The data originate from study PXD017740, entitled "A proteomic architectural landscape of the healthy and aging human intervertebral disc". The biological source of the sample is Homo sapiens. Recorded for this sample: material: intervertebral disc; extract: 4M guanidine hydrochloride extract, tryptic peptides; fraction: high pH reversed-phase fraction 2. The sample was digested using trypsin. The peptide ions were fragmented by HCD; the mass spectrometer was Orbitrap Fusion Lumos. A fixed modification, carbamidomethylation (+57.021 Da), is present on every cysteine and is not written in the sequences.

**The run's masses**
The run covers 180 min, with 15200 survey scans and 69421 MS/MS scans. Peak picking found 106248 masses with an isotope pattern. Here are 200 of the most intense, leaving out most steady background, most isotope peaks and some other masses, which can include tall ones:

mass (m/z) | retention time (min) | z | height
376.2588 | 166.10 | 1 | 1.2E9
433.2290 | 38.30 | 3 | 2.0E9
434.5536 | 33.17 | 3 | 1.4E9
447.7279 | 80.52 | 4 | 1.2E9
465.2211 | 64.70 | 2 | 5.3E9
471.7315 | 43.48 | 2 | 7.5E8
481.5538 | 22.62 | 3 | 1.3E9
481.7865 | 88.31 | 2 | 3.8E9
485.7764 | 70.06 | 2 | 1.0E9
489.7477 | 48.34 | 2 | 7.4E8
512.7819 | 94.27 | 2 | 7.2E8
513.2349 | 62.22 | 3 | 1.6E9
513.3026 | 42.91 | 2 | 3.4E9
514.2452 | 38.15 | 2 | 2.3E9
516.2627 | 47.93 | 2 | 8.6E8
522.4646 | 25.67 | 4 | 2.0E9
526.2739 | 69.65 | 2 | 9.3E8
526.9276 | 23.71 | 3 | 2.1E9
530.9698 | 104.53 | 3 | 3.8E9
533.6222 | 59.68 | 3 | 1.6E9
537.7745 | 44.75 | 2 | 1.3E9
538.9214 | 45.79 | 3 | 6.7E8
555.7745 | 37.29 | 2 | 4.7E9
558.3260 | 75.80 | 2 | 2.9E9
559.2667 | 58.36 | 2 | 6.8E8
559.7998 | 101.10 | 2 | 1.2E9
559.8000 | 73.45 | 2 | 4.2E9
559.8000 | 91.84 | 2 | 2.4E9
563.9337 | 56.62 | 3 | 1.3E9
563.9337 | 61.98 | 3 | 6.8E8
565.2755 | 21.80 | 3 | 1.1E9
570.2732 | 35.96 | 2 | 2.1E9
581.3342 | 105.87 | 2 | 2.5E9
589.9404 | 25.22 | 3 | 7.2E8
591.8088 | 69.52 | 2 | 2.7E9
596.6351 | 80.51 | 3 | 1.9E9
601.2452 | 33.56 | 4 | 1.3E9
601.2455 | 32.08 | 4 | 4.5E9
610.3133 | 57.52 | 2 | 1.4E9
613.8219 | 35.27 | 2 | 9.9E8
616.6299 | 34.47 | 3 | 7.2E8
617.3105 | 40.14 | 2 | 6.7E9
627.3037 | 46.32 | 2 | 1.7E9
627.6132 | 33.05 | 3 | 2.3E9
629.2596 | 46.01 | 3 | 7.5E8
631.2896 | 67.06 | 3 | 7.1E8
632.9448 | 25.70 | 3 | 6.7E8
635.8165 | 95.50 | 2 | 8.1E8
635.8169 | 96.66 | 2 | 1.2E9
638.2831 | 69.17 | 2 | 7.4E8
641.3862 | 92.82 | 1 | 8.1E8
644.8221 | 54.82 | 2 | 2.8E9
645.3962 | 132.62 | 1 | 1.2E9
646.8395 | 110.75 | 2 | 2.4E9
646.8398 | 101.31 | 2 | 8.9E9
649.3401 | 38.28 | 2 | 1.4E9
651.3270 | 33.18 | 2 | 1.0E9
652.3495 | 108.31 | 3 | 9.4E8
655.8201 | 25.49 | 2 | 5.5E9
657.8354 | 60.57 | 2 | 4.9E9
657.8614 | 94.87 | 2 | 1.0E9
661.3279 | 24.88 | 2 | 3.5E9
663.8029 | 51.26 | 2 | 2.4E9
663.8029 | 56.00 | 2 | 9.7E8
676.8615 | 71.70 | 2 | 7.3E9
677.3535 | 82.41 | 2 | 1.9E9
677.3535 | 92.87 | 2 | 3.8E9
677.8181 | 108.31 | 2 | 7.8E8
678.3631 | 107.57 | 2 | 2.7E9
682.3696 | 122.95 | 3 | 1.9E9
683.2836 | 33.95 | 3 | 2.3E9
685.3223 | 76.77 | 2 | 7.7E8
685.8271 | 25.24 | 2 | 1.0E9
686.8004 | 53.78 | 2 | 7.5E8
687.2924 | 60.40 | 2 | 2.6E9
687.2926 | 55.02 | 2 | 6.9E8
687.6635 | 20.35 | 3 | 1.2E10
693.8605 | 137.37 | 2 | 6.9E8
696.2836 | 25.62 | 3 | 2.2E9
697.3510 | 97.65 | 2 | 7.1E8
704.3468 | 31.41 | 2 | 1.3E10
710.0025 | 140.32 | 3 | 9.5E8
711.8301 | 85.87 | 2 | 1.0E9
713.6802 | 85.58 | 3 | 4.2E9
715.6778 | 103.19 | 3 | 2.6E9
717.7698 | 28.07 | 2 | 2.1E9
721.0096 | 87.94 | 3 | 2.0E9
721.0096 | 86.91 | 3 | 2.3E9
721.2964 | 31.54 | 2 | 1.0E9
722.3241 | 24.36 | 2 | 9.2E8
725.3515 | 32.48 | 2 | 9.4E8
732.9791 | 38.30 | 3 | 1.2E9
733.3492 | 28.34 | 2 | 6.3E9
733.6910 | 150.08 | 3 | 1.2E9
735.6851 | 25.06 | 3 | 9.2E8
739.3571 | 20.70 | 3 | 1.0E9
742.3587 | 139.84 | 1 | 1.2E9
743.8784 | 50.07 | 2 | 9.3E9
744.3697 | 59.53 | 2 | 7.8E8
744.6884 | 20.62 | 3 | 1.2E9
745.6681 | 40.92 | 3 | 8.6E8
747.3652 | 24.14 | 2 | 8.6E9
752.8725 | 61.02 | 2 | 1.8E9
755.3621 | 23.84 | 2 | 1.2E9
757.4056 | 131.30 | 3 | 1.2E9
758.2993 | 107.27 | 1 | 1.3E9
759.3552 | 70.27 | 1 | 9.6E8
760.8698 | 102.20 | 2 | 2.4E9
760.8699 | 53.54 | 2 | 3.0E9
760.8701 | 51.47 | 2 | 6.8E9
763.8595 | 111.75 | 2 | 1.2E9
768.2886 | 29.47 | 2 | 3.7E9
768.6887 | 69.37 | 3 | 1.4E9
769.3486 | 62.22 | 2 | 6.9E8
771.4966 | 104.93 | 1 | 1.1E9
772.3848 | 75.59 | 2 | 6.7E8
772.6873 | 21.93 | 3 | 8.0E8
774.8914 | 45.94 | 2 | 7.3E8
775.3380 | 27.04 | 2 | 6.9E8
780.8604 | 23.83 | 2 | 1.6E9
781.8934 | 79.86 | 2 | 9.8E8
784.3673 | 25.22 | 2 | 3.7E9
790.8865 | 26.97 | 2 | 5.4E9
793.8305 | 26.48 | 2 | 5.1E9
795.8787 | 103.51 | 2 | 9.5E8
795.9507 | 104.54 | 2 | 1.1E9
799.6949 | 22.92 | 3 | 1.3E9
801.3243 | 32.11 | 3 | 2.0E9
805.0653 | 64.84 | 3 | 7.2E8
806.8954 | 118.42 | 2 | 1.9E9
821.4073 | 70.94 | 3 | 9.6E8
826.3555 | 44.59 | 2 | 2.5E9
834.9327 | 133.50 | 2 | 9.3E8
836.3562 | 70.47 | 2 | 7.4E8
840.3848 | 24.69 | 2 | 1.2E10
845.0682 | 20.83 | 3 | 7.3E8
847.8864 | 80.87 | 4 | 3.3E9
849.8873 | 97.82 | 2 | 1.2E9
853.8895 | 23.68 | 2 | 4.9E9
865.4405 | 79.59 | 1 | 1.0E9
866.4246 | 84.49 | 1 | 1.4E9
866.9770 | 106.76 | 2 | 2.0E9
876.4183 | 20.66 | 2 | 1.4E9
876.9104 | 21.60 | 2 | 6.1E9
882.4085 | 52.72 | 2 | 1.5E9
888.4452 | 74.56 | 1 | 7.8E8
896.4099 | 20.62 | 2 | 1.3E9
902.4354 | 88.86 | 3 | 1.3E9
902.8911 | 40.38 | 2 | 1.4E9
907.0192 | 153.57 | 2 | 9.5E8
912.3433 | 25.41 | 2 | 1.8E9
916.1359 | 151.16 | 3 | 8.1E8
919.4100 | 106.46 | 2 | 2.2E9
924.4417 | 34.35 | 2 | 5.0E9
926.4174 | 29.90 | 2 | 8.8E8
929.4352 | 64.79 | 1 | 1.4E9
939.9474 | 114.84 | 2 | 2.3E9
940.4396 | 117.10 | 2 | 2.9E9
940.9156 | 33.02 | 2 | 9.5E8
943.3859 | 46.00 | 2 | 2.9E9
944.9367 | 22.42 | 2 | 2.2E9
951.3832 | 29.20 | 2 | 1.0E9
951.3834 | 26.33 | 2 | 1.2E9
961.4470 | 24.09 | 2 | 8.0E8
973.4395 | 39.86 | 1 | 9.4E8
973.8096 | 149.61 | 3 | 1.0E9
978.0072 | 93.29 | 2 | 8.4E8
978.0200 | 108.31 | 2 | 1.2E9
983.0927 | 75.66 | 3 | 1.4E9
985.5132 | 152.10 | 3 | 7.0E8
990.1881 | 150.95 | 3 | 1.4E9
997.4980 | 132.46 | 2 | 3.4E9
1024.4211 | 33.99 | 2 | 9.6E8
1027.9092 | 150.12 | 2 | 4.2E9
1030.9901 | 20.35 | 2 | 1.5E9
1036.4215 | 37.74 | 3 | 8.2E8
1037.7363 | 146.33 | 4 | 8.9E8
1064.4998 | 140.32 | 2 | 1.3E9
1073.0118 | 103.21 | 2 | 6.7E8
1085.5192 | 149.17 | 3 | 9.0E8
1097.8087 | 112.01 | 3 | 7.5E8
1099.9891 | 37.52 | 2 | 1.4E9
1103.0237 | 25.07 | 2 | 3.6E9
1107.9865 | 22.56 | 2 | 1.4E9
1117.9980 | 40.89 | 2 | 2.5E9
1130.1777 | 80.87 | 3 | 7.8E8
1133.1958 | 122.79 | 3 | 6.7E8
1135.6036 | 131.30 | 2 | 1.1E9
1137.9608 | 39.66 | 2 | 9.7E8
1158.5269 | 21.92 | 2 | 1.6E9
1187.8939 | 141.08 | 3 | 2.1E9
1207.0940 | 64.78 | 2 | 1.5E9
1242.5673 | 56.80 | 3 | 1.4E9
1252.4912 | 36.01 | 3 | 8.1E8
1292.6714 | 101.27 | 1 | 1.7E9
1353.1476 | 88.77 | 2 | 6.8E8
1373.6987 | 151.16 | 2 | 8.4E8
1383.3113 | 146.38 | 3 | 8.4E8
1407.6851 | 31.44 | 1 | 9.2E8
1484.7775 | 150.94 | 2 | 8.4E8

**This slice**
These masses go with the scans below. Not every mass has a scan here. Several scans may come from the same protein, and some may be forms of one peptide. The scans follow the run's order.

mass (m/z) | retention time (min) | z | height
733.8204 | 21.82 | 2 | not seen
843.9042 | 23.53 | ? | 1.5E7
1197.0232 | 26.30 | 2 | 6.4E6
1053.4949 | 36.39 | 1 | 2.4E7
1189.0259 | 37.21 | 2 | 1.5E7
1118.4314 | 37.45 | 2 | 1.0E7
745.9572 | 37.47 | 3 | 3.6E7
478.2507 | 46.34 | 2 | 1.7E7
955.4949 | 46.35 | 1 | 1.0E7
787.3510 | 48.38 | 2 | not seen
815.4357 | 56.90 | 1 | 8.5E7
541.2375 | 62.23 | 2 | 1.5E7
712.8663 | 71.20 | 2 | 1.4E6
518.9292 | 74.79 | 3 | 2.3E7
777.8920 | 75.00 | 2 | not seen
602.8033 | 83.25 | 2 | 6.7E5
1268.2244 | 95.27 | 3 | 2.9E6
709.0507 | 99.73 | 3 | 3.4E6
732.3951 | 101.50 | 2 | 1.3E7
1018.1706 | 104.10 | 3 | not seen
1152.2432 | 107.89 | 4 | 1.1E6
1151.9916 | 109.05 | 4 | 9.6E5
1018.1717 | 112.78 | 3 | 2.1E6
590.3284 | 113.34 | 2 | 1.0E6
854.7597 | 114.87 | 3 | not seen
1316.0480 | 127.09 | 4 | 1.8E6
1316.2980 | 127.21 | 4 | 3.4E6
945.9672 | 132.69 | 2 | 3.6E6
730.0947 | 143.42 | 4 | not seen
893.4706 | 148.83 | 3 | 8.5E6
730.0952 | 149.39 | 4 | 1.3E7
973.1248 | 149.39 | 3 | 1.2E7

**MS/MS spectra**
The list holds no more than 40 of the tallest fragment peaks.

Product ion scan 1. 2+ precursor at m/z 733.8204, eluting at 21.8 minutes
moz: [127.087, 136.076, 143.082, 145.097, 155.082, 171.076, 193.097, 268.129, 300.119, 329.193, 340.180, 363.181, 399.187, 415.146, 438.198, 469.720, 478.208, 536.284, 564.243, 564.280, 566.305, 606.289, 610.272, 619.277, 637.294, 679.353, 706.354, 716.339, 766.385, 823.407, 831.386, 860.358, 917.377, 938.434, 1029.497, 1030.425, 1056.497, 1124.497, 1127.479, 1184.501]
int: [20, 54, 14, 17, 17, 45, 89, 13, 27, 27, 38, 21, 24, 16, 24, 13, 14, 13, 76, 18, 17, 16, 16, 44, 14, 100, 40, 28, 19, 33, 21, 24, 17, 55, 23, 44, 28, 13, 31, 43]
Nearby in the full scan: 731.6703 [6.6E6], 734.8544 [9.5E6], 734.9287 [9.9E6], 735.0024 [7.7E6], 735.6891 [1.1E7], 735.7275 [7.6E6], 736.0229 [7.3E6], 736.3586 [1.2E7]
Fragment annotation: y3 +GMR (363.181), y4 +D (478.208), y8 (860.358), y9 +G (917.377), y10 +P(ox) (1030.425), y11 +P (1127.479), y11^2 (564.243), y12 +G (1184.501), b2 +GP (155.082), a2 (127.087), int(GPP(ox)) (268.129), int(P(ox)GPP(ox)G) (438.198)
First choice: GPQGPP(ox)GPP(ox)GDDGMR
How sure: moderate
From: Collagen alpha-1(XI) chain (COL11A1, P12107), if the peptide is right

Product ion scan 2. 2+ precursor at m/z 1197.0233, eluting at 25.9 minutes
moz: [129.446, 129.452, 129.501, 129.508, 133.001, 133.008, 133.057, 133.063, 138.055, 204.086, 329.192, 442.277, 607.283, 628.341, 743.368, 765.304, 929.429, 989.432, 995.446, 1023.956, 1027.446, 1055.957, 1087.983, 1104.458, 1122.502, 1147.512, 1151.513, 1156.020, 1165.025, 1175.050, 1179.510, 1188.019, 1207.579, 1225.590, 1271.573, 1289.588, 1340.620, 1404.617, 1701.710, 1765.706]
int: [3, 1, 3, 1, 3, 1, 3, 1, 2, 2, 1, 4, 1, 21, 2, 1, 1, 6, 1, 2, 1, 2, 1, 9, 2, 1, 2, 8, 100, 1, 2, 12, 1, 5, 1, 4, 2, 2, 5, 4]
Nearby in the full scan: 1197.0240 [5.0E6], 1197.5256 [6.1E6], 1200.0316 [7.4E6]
Fragment annotation: y3 +GPR (329.192), y4 +I (442.277), y6 +GE (628.341), y7 +D (743.368), y9 +GE (929.429), y12 +GM(ox)R (1289.588), y13 +D (1404.617), y20^2 (1027.446), y21^2 +G (1055.957), b7 (607.283), b11 (989.432), b12 +D (1104.458), b18 (1765.706), y12-64 (1225.590), y12-18 (1271.573), y13-64 (1340.620), y20-64^2 (995.446), y21-64^2 (1023.956), b18-64 (1701.710), p-64^2 (1165.025), p-18^2 (1188.019)
First choice: GPQGPP(ox)GPP(ox)GDDGM(ox)RGEDGEIGPR
How sure: very weak
From: Collagen alpha-1(XI) chain (COL11A1, P12107), if the peptide is right

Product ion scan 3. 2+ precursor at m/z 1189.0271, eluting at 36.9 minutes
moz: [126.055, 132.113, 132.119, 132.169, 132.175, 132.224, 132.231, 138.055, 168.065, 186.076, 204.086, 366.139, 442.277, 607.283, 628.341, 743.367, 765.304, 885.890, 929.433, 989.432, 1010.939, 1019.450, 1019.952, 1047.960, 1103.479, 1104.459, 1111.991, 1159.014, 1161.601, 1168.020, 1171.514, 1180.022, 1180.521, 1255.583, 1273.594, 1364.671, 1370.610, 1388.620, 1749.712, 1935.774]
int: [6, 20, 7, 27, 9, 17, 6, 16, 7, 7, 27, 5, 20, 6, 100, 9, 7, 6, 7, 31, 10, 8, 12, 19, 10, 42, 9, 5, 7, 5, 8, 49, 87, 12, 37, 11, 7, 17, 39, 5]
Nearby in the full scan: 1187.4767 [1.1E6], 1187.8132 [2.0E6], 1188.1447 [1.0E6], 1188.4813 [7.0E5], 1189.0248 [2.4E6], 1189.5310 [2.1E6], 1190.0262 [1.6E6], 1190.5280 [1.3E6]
Fragment annotation: y4 (442.277), y6 +GE (628.341), y7 +D (743.367), y9 +GE (929.433), y12 +GMR (1273.594), y13 +D (1388.620), y17^2 (885.890), y20^2 +PP(ox)G (1019.450), y21^2 +G (1047.960), y22^2 +Q (1111.991), b7 (607.283), b11 (989.432), b12 +D (1104.459), b18 (1749.712), b20 +GE (1935.774), y12-18 (1255.583), y13-18 (1370.610), y20-17^2 (1010.939), y22-17^2 (1103.479), p-18^2 (1180.022), p-17^2 (1180.521), y20^2 M+1 (1019.952)
First choice: GPQGPP(ox)GPP(ox)GDDGMRGEDGEIGPR
How sure: very weak
From: Collagen alpha-1(XI) chain (COL11A1, P12107), if the peptide is right

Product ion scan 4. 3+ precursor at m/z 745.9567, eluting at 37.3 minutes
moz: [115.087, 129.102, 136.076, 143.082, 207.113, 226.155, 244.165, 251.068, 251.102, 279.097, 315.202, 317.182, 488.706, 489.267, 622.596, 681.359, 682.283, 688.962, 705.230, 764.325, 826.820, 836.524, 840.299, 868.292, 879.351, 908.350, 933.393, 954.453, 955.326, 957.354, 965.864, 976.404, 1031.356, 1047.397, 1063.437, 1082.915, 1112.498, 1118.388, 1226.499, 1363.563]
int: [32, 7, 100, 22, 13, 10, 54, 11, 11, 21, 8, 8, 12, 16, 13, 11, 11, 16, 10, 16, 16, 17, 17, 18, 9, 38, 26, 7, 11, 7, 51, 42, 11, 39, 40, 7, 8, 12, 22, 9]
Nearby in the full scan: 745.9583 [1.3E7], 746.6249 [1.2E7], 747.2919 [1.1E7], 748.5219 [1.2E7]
Fragment annotation: y2 +PK (244.165), y3 +A (315.202), y5 +SS (489.267), y7 +CD (764.325), y8 +D (879.351), y9 +P (976.404), y9^2 (488.706), y10 +S (1063.437), y11 +Y (1226.499), y12 +H (1363.563), y12^2 (682.283), y14^2 +CE (826.820), y15^2 +Y (908.350), y16^2 +D (965.864), y17^2 +Y (1047.397), y18^2 +A (1082.915), b2 +AA (143.082), y1-18 (129.102), y2-18 (226.155), y16-17^2 (957.354), a2 (115.087), int(YS) (251.102), int(YD) (279.097), Y immonium (136.076)
First choice: AAYDYCEHYSPDCDSSAPK
How sure: very strong
From: Collagen alpha-1(XI) chain (COL11A1, P12107)

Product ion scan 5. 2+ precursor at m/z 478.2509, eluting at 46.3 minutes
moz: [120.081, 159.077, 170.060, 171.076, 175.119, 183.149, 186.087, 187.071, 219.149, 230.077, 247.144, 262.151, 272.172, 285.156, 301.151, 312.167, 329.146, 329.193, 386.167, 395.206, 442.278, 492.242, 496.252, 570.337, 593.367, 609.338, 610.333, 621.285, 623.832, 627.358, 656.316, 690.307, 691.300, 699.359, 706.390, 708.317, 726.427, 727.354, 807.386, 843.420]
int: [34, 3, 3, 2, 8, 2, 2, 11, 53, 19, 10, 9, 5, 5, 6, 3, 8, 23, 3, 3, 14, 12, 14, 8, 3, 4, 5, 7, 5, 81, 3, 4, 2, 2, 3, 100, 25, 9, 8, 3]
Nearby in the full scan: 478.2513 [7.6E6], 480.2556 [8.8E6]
Fragment annotation: y1 +R (175.119), y2 +P (272.172), y3 +G (329.193), y4 +I (442.278), y5 +Q (570.337), y6 +G (627.358), y7 +V (726.427), b2 +(carb)-GE (230.077), b3 +V (329.146), b4 +G (386.167), y3-17 (312.167), y6-17 (610.333), a3 (301.151), int(VGQ) (285.156)
First choice: (carb)-GEVGQIGPR
How sure: strong
From: Collagen alpha-1(XI) chain (COL11A1, P12107)

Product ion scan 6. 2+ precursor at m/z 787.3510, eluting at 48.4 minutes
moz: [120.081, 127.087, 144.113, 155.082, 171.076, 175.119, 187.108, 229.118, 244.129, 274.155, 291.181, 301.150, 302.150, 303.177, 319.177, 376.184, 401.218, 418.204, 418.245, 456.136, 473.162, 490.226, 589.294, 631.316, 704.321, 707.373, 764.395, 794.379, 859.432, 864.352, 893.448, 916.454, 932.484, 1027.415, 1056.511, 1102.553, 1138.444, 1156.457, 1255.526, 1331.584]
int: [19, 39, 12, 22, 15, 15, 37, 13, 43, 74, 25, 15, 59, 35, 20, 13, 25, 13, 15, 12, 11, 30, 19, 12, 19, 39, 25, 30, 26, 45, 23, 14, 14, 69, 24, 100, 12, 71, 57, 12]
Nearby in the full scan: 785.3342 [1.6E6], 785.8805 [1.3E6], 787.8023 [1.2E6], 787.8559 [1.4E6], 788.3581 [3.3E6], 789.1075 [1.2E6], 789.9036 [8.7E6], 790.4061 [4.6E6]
Fragment annotation: y3 +NDK (376.184), y4 +N (490.226), y5 +V (589.294), y6 +D (704.321), y7 +C (864.352), y8 +Y (1027.415), y9 +E (1156.457), y10 +V (1255.526), b2 +K(carb)F (319.177), b3 +V (418.245), y2-18 (244.129), y9-18 (1138.444), b2-17 (302.150), b3-17 (401.218), a1 (144.113), a2 (291.181), int(VE) (229.118), F immonium (120.081)
First choice: K(carb)FVEYCDVNNDK
How sure: moderate
Runners-up: (carb)-KFVEYCDVNNDK [very weak]
From: SPARC-related modular calcium-binding protein 2 (SMOC2, Q9H3U7)

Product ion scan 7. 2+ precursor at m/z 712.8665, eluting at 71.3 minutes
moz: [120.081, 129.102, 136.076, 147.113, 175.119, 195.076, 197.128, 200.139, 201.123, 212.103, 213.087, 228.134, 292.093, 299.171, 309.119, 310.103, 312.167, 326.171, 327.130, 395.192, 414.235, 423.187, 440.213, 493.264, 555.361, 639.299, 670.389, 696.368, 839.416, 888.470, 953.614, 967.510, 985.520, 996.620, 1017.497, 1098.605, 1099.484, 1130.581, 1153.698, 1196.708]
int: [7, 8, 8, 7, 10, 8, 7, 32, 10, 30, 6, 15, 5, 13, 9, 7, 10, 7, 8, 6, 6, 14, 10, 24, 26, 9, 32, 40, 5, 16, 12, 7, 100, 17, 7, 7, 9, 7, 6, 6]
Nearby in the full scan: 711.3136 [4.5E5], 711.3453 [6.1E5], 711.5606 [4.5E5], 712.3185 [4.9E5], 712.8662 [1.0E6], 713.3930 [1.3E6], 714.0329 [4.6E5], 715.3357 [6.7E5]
Fragment annotation: y1 +K (147.113), y8 (888.470), y9 +P (985.520), y9^2 (493.264), y10 +L (1098.605), b2 +NP (212.103), b3 +N(deam) (327.130), b4 +L (440.213), y1-18 (129.102), y9-18 (967.510), b2-17 (195.076), b3-18 (309.119), b3-17 (310.103), b4-17 (423.187), int(TV) (201.123), int(PN(deam)) (213.087), int(PN(deam)L) (326.171), int(PPETVD) (639.299)
First choice: NPN(deam)LPPETVDSLK
How sure: moderate
Runners-up: N(deam)PNLPPETVDSLK [very weak]
From: Apolipoprotein D (APOD, P05090)

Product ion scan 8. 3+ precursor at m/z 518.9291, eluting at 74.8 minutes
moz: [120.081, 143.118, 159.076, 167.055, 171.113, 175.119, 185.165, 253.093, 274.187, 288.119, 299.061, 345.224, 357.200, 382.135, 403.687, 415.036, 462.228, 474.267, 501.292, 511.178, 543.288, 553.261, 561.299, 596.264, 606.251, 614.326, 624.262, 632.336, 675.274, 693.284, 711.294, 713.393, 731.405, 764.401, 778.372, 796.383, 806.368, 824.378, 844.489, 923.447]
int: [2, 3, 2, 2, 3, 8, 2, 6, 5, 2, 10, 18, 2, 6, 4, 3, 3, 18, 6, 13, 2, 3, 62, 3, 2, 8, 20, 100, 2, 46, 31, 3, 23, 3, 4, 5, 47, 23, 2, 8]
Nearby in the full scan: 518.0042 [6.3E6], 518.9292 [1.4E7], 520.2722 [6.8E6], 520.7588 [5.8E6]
Fragment annotation: y1 +R (175.119), y2 +V (274.187), y3 +A (345.224), y4 +E (474.267), y5 +S (561.299), y6 +A (632.336), y7 +V (731.405), y8 +L (844.489), b2 +DH (253.093), b3 +E (382.135), b4 +E (511.178), b5 +L (624.262), b6 +S (711.294), b7 +L (824.378), b8 +V (923.447), b8^2 (462.228), y5-18 (543.288), y6-18 (614.326), y7-18 (713.393), y7-18^2 (357.200), b5-18 (606.251), b6-18 (693.284), b7-18 (806.368), b7-18^2 (403.687), a5 (596.264), a7 (796.383), int(VA-28) (143.118), int(AS) (159.076), int(VA) (171.113), int(ASE) (288.119)
First choice: DHEELSLVASEAVR
How sure: very strong
From: Carboxypeptidase B2 (CPB2, Q96IY4)

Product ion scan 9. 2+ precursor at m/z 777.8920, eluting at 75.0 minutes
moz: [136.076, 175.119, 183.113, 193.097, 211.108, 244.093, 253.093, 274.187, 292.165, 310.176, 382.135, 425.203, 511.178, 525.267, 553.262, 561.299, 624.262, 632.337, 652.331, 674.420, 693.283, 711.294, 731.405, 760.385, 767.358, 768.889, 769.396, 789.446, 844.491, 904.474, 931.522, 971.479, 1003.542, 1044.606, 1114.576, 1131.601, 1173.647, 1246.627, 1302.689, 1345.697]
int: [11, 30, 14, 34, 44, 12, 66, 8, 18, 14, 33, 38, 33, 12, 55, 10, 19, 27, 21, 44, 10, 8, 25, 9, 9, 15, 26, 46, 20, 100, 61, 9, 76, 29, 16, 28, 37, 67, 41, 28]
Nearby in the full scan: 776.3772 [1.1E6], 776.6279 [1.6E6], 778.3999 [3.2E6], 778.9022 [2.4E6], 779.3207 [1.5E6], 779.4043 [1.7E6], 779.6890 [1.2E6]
Same neutral mass as scan 8, at another charge and at about the same time. The peaks in common include scan 8's b5, b6, y1, y2, y5, y6, y7 and y8.
Fragment annotation: y1 +R (175.119), y2 +V (274.187), y5 +SEA (561.299), y6 +A (632.337), y7 +V (731.405), y8 +L (844.491), y9 +S (931.522), y10 +L (1044.606), y11 +E (1173.647), y12 +E (1302.689), b2 +DH (253.093), b3 +E (382.135), b4 +E (511.178), b5 +L (624.262), b6 +S (711.294), b6-18 (693.283), p-18^2 (768.889), p-18^2 M+1 (769.396)
First choice: DHEELSLVASEAVR
How sure: very strong
From: Carboxypeptidase B2 (CPB2, Q96IY4)

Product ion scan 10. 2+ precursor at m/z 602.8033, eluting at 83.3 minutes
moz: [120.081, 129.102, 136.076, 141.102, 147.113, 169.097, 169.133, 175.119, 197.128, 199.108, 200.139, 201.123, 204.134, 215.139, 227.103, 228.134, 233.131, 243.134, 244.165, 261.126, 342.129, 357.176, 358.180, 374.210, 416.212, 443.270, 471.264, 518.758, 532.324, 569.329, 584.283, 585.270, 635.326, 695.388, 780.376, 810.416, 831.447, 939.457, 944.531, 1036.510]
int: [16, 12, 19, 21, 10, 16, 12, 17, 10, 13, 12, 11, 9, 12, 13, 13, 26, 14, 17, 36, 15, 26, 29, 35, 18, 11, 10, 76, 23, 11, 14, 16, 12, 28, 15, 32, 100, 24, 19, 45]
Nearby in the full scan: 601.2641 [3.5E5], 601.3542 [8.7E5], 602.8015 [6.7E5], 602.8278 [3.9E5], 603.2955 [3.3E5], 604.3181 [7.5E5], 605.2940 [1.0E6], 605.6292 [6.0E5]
Fragment annotation: y1 +R (175.119), y4 +PLF (532.324), y5 +Y (695.388), y6 +D (810.416), y7 +E (939.457), y8 +P (1036.510), y8^2 (518.758), b2 +PA (169.097), a2 (141.102), int(PED) (342.129), int(YPL) (374.210), F immonium (120.081), Y immonium (136.076)
First choice: PAPEDYPLFR
How sure: very strong
From: Collagen alpha-1(XI) chain (COL11A1, P12107)

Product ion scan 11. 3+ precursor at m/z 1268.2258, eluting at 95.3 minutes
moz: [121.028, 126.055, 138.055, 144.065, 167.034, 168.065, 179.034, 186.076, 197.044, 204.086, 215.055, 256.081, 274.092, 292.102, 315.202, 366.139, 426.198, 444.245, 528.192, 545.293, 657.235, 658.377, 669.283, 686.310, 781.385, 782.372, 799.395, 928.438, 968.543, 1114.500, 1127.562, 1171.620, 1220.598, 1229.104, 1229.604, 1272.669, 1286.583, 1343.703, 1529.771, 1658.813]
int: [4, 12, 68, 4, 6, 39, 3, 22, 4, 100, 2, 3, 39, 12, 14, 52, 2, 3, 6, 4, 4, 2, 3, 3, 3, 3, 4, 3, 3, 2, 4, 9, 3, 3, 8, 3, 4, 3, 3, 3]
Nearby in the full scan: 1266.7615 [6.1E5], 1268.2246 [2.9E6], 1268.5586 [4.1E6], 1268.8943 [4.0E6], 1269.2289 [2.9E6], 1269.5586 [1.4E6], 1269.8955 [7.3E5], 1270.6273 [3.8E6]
Fragment annotation: y3 +PAK (315.202), y4 +E (444.245), y5 +T (545.293), y6 +L (658.377), y9 +PVN (968.543), b7 (686.310), b8 +I (799.395), b9 +E (928.438), b11 +GE (1114.500), b13 +AT (1286.583), b5-18 (426.198), b7-17 (669.283), b8-18 (781.385), b8-17 (782.372), HexNAc fragment oxonium (138.055), HexNAc fragment oxonium (144.065), HexNAc-2H2O oxonium (168.065), HexNAc-H2O oxonium (186.076), HexNAc oxonium (204.086), NeuAc-H2O oxonium (274.092), NeuAc oxonium (292.102), HexHexNAc oxonium (366.139), Hex2HexNAc oxonium (528.192), HexHexNAcNeuAc oxonium (657.235), Y0^2 (1127.562), Y1^2 (1229.104), Y1^2 M+1 (1229.604)
First choice: ADGTVNQIEGEATPVN(HexNAc3Hex4NeuAc1)LTEPAK
How sure: strong
From: Apolipoprotein D (APOD, P05090)

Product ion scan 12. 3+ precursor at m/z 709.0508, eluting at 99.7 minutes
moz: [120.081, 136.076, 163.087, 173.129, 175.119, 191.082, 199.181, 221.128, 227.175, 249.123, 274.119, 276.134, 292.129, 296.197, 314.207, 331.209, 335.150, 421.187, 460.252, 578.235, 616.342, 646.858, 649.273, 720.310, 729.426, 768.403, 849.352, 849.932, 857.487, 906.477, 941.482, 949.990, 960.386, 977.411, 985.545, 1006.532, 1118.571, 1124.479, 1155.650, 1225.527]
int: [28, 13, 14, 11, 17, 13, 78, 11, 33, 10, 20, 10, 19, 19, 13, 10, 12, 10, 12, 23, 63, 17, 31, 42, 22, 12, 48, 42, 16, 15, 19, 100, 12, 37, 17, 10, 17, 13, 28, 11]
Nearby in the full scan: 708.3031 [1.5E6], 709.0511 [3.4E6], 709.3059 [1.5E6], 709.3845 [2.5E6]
Fragment annotation: y1 +R (175.119), y3 +VG (331.209), y4 +E (460.252), y6 +GV (616.342), y7 +I (729.426), y8 +Q (857.487), y9 +Q (985.545), y11 +GI (1155.650), y12^2 +H (646.858), y14^2 +NE (768.403), y15^2 +Y (849.932), y16^2 +I (906.477), y17^2 +S (949.990), y18^2 +L (1006.532), b2 +LL (227.175), b3 +S (314.207), y17-17^2 (941.482), b3-18 (296.197), a2 (199.181), Y immonium (136.076)
First choice: LLSIYNEHGIQQIGVEVGR
How sure: very strong
From: Collagen alpha-1(XI) chain (COL11A1, P12107)

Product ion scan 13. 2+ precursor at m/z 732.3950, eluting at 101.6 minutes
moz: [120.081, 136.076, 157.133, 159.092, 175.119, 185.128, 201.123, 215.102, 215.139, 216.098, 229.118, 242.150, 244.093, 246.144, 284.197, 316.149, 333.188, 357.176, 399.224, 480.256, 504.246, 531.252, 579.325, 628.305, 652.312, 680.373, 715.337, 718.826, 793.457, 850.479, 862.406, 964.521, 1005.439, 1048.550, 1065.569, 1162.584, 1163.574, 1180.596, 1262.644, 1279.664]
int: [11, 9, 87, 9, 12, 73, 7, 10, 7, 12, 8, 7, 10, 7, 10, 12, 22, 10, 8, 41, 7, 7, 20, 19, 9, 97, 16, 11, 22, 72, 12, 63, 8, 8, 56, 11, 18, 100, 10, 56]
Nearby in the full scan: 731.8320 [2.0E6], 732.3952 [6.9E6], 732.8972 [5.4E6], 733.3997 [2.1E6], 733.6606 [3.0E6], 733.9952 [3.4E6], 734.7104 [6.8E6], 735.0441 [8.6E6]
Fragment annotation: y1 +R (175.119), y3 +GT (333.188), y4 +F (480.256), y5 +V (579.325), y6 +T (680.373), y7 +I (793.457), y8 +G (850.479), y9 +N (964.521), y10 +T (1065.569), y11 +D (1180.596), y12 +V (1279.664), b2 +AI (185.128), b3 +V (284.197), b4 +D (399.224), y10-17 (1048.550), y11-18 (1162.584), y11-17 (1163.574), y12-17 (1262.644), a2 (157.133), int(TV) (201.123), int(VD) (215.102), int(IT) (215.139), int(TN) (216.098), int(VDT) (316.149), F immonium (120.081)
First choice: AIVDTNGITVFGTR
How sure: very strong
From: Collagen alpha-1(XI) chain (COL11A1, P12107)
Further peaks fit a co-eluting peptide: YGGLHFSDQVEVFSPPGSDR [z=3] - y5 (531.252), y6 (628.305), y7 (715.337), y8 (862.406), b9 (1005.439)

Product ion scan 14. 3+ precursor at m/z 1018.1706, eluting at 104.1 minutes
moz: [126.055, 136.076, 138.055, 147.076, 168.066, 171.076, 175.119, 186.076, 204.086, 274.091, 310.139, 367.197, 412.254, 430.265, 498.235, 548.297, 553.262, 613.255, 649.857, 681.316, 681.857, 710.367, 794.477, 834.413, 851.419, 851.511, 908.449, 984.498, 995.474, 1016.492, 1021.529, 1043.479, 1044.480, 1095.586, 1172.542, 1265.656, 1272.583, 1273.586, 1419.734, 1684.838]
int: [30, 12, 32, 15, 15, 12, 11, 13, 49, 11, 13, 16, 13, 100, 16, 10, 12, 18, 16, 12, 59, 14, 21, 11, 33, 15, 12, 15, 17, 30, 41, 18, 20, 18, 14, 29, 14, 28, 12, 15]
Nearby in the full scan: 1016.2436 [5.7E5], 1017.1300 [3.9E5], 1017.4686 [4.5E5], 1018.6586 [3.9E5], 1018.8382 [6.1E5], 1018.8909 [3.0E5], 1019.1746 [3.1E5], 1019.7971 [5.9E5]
Fragment annotation: y4 (430.265), y8 (794.477), y11 +PM(ox)G (1095.586), y11^2 (548.297), y13 +P(ox)G (1265.656), y14^2 +P (681.857), y15 +G (1419.734), y15^2 (710.367), y22^2 (1016.492), b9 (851.419), b10 +G (908.449), b11 +L (1021.529), y4-18 (412.254), y14-64^2 (649.857), y22-64^2 (984.498), int(P(ox)G) (171.076), int(P(ox)GPV) (367.197), int(P(ox)GPVGE) (553.262)
First choice: GIP(ox)GPVGEQGLP(ox)GAAGQDGPP(ox)GPM(ox)GPPGLP(ox)GLK
How sure: very weak
Runners-up: GIP(ox)GPVGEQGLP(ox)GAAGQDGPP(ox)GP(ox)MGPPGLP(ox)GLK [very weak]
From: Collagen alpha-1(XI) chain (COL11A1, P12107), if the peptide is right

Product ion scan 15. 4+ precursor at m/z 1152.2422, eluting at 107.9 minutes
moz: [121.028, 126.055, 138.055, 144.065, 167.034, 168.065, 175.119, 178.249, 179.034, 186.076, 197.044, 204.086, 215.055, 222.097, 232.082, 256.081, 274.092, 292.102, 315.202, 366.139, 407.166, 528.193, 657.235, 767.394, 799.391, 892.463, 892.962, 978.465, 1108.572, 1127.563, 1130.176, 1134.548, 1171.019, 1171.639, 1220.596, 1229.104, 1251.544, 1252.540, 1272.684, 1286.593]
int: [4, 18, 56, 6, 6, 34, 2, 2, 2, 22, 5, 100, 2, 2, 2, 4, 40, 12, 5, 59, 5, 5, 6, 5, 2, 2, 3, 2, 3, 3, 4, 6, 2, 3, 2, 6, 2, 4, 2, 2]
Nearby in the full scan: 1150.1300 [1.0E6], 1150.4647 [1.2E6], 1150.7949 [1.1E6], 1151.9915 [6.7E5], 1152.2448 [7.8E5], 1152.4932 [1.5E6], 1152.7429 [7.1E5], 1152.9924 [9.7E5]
Fragment annotation: nothing assigned
First choice: unidentified

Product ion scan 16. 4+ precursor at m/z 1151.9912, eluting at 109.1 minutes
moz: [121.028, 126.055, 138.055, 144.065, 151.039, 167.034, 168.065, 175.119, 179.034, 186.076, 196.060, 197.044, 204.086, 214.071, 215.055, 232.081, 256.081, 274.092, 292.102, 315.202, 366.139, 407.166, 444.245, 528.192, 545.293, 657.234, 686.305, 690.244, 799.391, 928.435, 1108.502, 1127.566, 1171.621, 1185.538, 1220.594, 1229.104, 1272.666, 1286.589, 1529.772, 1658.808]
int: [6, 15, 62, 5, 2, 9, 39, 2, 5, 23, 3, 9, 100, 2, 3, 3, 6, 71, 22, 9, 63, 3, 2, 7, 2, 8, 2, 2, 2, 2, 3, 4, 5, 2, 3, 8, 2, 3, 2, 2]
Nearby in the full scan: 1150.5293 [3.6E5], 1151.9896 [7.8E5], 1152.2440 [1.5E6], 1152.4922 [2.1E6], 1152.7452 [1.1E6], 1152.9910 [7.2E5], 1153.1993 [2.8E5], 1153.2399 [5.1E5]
Fragment annotation: y3 +PAK (315.202), y4 +E (444.245), y5 +T (545.293), b7 (686.305), b8 +I (799.391), b9 +E (928.435), b12 +GEA (1185.538), b13 +T (1286.589), HexNAc fragment oxonium (138.055), HexNAc fragment oxonium (144.065), HexNAc-2H2O oxonium (168.065), HexNAc-H2O oxonium (186.076), HexNAc oxonium (204.086), NeuAc-H2O oxonium (274.092), NeuAc oxonium (292.102), HexHexNAc oxonium (366.139), Hex2HexNAc oxonium (528.192), HexHexNAcNeuAc oxonium (657.234), Y0^2 (1127.566), Y1^2 (1229.104)
First choice: ADGTVNQIEGEATPVN(HexNAc4Hex5Fuc1NeuAc2)LTEPAK
How sure: strong
From: Apolipoprotein D (APOD, P05090)

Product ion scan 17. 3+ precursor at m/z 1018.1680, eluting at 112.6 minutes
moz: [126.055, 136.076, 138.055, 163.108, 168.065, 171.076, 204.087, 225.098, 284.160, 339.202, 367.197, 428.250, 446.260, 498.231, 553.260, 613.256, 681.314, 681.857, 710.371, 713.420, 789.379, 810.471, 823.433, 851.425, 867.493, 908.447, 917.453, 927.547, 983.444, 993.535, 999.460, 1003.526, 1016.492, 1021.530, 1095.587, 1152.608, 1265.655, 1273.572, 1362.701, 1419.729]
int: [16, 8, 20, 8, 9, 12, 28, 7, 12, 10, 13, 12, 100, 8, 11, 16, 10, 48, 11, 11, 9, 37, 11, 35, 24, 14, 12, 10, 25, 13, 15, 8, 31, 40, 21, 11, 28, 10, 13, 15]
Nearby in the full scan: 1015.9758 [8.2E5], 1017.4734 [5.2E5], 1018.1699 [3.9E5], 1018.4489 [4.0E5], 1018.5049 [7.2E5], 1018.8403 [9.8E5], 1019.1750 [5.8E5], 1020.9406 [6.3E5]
Fragment annotation: y7 (713.420), y8 +P (810.471), y9 +G (867.493), y11 +PM (1095.587), y12 +G (1152.608), y13 +P(ox) (1265.655), y14 +P (1362.701), y14^2 (681.857), y15 +G (1419.729), y15^2 (710.371), y22^2 (1016.492), b3 +GIP(ox) (284.160), b9 (851.425), b10 +G (908.447), b11 +L (1021.530), b11-18 (1003.526), a9 (823.433), a11 (993.535), int(P(ox)G) (171.076), int(P(ox)GPV) (367.197), int(P(ox)GAAGQ) (498.231), int(P(ox)GPVGE) (553.260)
First choice: GIP(ox)GPVGEQGLP(ox)GAAGQDGPP(ox)GPMGPP(ox)GLP(ox)GLK
How sure: very weak
From: Collagen alpha-1(XI) chain (COL11A1, P12107), if the peptide is right

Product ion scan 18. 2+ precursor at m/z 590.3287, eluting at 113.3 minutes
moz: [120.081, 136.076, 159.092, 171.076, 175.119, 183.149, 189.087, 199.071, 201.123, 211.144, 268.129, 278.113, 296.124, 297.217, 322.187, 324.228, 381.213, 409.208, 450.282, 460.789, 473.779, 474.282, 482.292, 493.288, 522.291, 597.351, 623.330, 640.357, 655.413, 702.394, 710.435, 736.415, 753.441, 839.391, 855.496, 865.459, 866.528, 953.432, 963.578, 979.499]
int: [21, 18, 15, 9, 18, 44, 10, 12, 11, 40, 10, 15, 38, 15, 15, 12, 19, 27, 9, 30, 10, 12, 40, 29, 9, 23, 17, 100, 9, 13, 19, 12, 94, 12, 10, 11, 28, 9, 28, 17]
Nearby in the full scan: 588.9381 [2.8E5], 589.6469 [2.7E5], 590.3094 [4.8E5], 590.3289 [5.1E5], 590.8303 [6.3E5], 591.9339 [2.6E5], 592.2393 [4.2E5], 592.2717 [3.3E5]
Fragment annotation: y1 +R (175.119), y2 +F (322.187), y3 +K(carb) (493.288), y4 +F (640.357), y5 +L (753.441), y6 +L (866.528), y7 +P (963.578), y7^2 (482.292), y4-17 (623.330), y5-17 (736.415), y7-17^2 (473.779), b2-18 (199.071), b3-18 (296.124), b4-18 (409.208), b5-18 (522.291), a2 (189.087), int(PL-28) (183.149), int(PL) (211.144), int(PLL) (324.228), F immonium (120.081), y7-17^2 M+1 (474.282)
First choice: ESPLLFK(carb)FR
How sure: strong
From: Moesin (MSN, P26038)

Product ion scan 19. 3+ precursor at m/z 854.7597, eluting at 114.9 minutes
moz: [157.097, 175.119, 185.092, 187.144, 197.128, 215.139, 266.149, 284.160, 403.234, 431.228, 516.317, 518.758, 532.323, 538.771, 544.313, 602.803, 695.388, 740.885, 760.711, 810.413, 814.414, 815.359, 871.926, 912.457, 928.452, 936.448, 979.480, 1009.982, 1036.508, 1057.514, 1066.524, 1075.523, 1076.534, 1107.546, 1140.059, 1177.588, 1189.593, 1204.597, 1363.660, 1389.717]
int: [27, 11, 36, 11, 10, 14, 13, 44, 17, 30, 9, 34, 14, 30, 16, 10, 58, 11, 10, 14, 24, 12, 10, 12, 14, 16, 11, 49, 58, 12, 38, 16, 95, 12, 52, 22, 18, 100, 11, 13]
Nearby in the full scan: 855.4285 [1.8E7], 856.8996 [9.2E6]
Compared with scan 10, the neutral mass is about 1357.67 Da heavier. Shared peaks include scan 10's y1, y4, y5, y6, y8 and y8^2.
Fragment annotation: y1 +R (175.119), y4 +PLF (532.323), y5 +Y (695.388), y6 +D (810.413), y8 +PE (1036.508), y8^2 (518.758), y9 +A (1107.546), y10 +P (1204.597), y10^2 (602.803), y12 +GK (1389.717), y14^2 +HT (814.414), y15^2 +D (871.926), y16^2 +E (936.448), y17^2 +F (1009.982), y18^2 +L (1066.524), y19^2 +F (1140.059), y20^2 +V (1189.593), b2 +SP (185.092), b3 +V (284.160), b4 +F (431.228), b5 +L (544.313), y18-18^2 (1057.514), b3-18 (266.149), a2 (157.097), a4 (403.234), a5 (516.317), int(PV) (197.128)
First choice: SPVFLFEDHTGKPAPEDYPLFR
How sure: very strong
From: Collagen alpha-1(XI) chain (COL11A1, P12107)

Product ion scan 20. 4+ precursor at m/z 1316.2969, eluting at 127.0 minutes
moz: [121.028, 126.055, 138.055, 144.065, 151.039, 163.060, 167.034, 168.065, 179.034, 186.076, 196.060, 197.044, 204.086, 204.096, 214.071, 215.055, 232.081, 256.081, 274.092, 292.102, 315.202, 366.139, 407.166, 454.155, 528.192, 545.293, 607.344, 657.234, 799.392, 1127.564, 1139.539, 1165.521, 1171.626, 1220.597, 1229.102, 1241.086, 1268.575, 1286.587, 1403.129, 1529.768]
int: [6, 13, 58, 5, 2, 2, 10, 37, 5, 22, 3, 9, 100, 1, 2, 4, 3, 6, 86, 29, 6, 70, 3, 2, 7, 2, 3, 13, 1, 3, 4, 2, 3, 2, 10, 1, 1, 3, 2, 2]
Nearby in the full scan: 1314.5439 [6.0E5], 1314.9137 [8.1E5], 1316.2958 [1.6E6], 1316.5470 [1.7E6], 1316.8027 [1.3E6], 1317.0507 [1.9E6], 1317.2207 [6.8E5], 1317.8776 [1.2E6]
Fragment annotation: nothing assigned
First choice: no confident match

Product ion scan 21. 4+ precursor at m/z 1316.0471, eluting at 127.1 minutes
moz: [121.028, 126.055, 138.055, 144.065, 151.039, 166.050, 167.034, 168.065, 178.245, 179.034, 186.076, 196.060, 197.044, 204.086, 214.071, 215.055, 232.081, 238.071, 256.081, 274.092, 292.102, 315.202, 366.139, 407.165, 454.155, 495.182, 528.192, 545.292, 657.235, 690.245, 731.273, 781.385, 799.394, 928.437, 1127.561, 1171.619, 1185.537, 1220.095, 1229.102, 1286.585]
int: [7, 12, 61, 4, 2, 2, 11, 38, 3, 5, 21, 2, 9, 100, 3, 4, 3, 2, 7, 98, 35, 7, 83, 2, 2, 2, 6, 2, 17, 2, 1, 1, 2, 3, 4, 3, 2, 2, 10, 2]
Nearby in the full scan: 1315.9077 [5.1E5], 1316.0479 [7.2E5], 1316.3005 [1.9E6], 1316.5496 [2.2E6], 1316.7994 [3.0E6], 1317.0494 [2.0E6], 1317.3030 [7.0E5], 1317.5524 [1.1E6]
Fragment annotation: y3 +PAK (315.202), y5 +TE (545.292), b8 (799.394), b9 +E (928.437), b12 +GEA (1185.537), b13 +T (1286.585), b8-18 (781.385), HexNAc fragment oxonium (138.055), HexNAc fragment oxonium (144.065), HexNAc-2H2O oxonium (168.065), HexNAc-H2O oxonium (186.076), HexNAc oxonium (204.086), NeuAc-H2O oxonium (274.092), NeuAc oxonium (292.102), HexHexNAc oxonium (366.139), Hex2HexNAc oxonium (528.192), HexHexNAcNeuAc oxonium (657.235), Y0^2 (1127.561), Y1^2 (1229.102)
First choice: ADGTVNQIEGEATPVNLTEPAK, glycosylated (about 3007 Da of glycan, composition uncertain)
How sure: strong
From: Apolipoprotein D (APOD, P05090)

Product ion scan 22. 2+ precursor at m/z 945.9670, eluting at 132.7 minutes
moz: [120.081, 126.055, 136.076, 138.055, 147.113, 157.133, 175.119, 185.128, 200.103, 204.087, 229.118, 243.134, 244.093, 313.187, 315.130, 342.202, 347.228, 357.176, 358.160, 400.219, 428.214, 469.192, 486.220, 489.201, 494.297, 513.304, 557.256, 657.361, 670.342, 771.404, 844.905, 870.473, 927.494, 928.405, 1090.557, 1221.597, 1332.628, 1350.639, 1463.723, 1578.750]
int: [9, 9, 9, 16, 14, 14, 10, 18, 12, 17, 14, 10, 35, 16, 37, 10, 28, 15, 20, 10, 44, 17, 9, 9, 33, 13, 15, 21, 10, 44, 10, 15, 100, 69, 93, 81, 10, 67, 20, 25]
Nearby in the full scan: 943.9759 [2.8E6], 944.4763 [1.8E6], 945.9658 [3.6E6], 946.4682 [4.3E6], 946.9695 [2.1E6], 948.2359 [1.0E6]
Fragment annotation: y1 +K (147.113), y3 +SI (347.228), y4 +F (494.297), y5 +Y (657.361), y6 +N (771.404), y7 +V (870.473), y8 +G (927.494), y9 +Y (1090.557), y10 +M (1221.597), y11 +E (1350.639), y12 +L (1463.723), y13 +D (1578.750), b2 +IA (185.128), b3 +Q (313.187), b4 +D (428.214), b6 +LE (670.342), y11-18 (1332.628), y14-18^2 (844.905), a2 (157.133), a4 (400.219), int(AQ) (200.103), int(DL) (229.118), int(LE) (243.134), int(QD) (244.093), int(AQD) (315.130), int(QDL) (357.176), int(DLE) (358.160), int(QDLE) (486.220), int(DLEM) (489.201), F immonium (120.081), Y immonium (136.076)
First choice: IAQDLEMYGVNYFSIK
How sure: very strong
From: Moesin (MSN, P26038)

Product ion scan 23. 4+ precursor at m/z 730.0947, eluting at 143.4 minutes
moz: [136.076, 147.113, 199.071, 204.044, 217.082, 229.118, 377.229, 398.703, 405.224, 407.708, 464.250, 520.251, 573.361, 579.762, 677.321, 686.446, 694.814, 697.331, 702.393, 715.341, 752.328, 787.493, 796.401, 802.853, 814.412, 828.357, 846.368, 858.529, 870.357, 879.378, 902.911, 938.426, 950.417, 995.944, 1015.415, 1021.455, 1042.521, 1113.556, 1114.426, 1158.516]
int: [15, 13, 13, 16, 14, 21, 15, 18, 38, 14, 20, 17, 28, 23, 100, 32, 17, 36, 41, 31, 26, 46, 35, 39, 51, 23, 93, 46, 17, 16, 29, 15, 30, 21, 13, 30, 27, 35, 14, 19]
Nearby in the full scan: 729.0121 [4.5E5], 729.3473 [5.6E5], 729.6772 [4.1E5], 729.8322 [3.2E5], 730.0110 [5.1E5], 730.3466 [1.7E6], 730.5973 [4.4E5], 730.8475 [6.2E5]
Fragment annotation: y7 (677.321), y9 +SD (879.378), y10 +A (950.417), y11 +A (1021.455), y12 +H (1158.516), y12^2 (579.762), y14^2 +MV (694.814), y15^2 +D (752.328), y16^2 +T (802.853), y17^2 +S (846.368), y18^2 +L (902.911), y19^2 +A (938.426), y20^2 +D (995.944), b6 (715.341), b7 +V (814.412), b7^2 (407.708), b8^2 +L (464.250), b9 +D (1042.521), b10 +A (1113.556), b6-18 (697.331), b7-18 (796.401), b7-18^2 (398.703), int(TD-18) (199.071), int(TD) (217.082), int(LD) (229.118)
First choice: HEFLTSVLDALSTDMVHAASDPSSSSGR
How sure: very strong
From: SPARC-related modular calcium-binding protein 2 (SMOC2, Q9H3U7)

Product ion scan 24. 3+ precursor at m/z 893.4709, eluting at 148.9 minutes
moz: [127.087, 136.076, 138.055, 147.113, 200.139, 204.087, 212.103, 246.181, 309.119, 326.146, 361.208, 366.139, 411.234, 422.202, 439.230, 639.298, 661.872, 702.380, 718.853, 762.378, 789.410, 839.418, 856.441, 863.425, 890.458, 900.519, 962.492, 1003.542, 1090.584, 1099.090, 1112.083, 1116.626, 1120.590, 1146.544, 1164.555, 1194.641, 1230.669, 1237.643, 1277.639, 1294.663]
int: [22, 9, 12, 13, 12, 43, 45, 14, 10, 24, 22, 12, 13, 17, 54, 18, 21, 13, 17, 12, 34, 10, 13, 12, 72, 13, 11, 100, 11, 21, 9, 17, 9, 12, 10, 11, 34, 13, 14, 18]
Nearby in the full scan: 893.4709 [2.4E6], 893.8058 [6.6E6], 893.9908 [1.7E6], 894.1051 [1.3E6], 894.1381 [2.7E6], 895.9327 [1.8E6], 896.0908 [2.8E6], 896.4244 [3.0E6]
Fragment annotation: y1 +K (147.113), y2 +V (246.181), y3 +D (361.208), y6 +NNI (702.380), y7 +S (789.410), y8 +T (890.458), y9 +L (1003.542), y10 +I (1116.626), y11 +N (1230.669), y20^2 (1120.590), b2 +NP (212.103), b3 +N (326.146), b4 +L (439.230), b7 +PPE (762.378), b8 +T (863.425), b9 +V (962.492), b11 +DS (1164.555), b12 +L (1277.639), y20-17^2 (1112.083), b3-17 (309.119), b4-17 (422.202), b11-18 (1146.544), a4 (411.234), int(PPETVD) (639.298)
First choice: NPNLPPETVDSLK(carb)NILTSNNIDVK
How sure: strong
From: Apolipoprotein D (APOD, P05090)

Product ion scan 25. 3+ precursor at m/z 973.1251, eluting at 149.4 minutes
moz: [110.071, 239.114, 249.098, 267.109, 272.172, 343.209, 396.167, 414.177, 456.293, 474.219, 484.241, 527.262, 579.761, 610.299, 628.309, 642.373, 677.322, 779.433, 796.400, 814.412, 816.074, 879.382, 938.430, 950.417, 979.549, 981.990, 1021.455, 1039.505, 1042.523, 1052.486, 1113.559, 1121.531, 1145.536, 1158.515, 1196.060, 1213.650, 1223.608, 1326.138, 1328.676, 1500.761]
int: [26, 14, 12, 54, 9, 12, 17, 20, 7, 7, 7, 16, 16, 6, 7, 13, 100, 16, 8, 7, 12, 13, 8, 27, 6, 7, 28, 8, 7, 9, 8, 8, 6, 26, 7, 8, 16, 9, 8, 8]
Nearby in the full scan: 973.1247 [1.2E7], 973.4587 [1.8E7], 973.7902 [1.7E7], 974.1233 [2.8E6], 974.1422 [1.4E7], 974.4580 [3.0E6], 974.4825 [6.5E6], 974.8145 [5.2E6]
The same neutral mass as scan 23, at another charge, but 6 min later. Shared peaks include scan 23's b10, y7, y9, y10, y11, y12, y12^2 and y19^2.
Fragment annotation: y7 (677.322), y9 +SD (879.382), y10 +A (950.417), y11 +A (1021.455), y12 +H (1158.515), y12^2 (579.761), y19^2 (938.430), y21^2 +LD (1052.486), y23^2 +SV (1145.536), y24^2 +T (1196.060), y26^2 +FL (1326.138), b2 +HE (267.109), b3 +F (414.177), b4 +L (527.262), b5 +T (628.309), b7 +SV (814.412), b9 +LD (1042.523), b10 +A (1113.559), b2-18 (249.098), b3-18 (396.167), b5-18 (610.299), b7-18 (796.400), a2 (239.114), H immonium (110.071)
First choice: HEFLTSVLDALSTDMVHAASDPSSSSGR
How sure: strong
From: SPARC-related modular calcium-binding protein 2 (SMOC2, Q9H3U7)

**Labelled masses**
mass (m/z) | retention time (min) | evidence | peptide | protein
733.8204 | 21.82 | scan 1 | GPQGPP(ox)GPP(ox)GDDGMR (uncertain) | COL11A1, if the peptide is right
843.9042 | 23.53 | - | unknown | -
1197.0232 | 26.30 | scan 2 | GPQGPP(ox)GPP(ox)GDDGM(ox)RGEDGEIGPR (only a guess) | COL11A1, if the peptide is right
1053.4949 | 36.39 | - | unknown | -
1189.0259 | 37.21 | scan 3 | GPQGPP(ox)GPP(ox)GDDGMRGEDGEIGPR (only a guess) | COL11A1, if the peptide is right
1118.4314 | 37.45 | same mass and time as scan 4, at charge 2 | AAYDYCEHYSPDCDSSAPK | COL11A1
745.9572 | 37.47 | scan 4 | AAYDYCEHYSPDCDSSAPK | COL11A1
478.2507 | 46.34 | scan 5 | (carb)-GEVGQIGPR | COL11A1
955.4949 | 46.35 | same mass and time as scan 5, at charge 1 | (carb)-GEVGQIGPR | COL11A1
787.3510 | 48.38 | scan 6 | K(carb)FVEYCDVNNDK (site uncertain) | SMOC2
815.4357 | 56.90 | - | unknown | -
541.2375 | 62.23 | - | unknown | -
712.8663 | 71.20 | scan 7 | NPN(deam)LPPETVDSLK (site uncertain) | APOD
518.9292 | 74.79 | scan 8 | DHEELSLVASEAVR | CPB2
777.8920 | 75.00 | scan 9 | DHEELSLVASEAVR | CPB2
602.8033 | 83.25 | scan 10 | PAPEDYPLFR | COL11A1
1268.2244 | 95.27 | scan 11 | ADGTVNQIEGEATPVN(HexNAc3Hex4NeuAc1)LTEPAK | APOD
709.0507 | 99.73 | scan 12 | LLSIYNEHGIQQIGVEVGR | COL11A1
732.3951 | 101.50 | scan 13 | AIVDTNGITVFGTR | COL11A1
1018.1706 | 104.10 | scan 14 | GIP(ox)GPVGEQGLP(ox)GAAGQDGPP(ox)GPM(ox)GPPGLP(ox)GLK (only a guess) | COL11A1, if the peptide is right
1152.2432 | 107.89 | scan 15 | unknown | -
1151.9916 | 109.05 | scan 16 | ADGTVNQIEGEATPVN(HexNAc4Hex5Fuc1NeuAc2)LTEPAK | APOD
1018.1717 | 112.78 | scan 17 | GIP(ox)GPVGEQGLP(ox)GAAGQDGPP(ox)GPMGPP(ox)GLP(ox)GLK (only a guess) | COL11A1, if the peptide is right
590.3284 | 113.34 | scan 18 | ESPLLFK(carb)FR | MSN
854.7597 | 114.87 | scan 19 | SPVFLFEDHTGKPAPEDYPLFR | COL11A1
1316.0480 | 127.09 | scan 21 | ADGTVNQIEGEATPVNLTEPAK with an N-glycan of about 3007 Da, composition not settled | APOD
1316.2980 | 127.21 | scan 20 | unknown | -
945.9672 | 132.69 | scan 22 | IAQDLEMYGVNYFSIK | MSN
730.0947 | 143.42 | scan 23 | HEFLTSVLDALSTDMVHAASDPSSSSGR | SMOC2
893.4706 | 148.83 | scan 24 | NPNLPPETVDSLK(carb)NILTSNNIDVK | APOD
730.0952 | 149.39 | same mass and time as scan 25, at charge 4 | HEFLTSVLDALSTDMVHAASDPSSSSGR | SMOC2
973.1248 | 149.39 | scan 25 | HEFLTSVLDALSTDMVHAASDPSSSSGR | SMOC2

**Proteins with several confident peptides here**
- Scans 4, 5, 10, 12, 13 and 19: 6 peptides of Collagen alpha-1(XI) chain (COL11A1, P12107). These scans cover residues 115-155, 196-209, 231-249 and 799-807 of its 1806 residues. Scans 1, 2, 3, 14 and 17 may belong here too.
- Scans 6, 23 and 25: 2 peptides of SPARC-related modular calcium-binding protein 2 (SMOC2, Q9H3U7). These scans cover residues 310-337 and 391-402 of its 446 residues.
- Scans 7, 11, 16, 21 and 24: 3 peptides of Apolipoprotein D (APOD, P05090). These scans cover residues 83-104 and 152-175 of its 189 residues.
- Scans 18 and 22: 2 peptides of Moesin (MSN, P26038). These scans cover residues 73-81 and 194-209 of its 577 residues.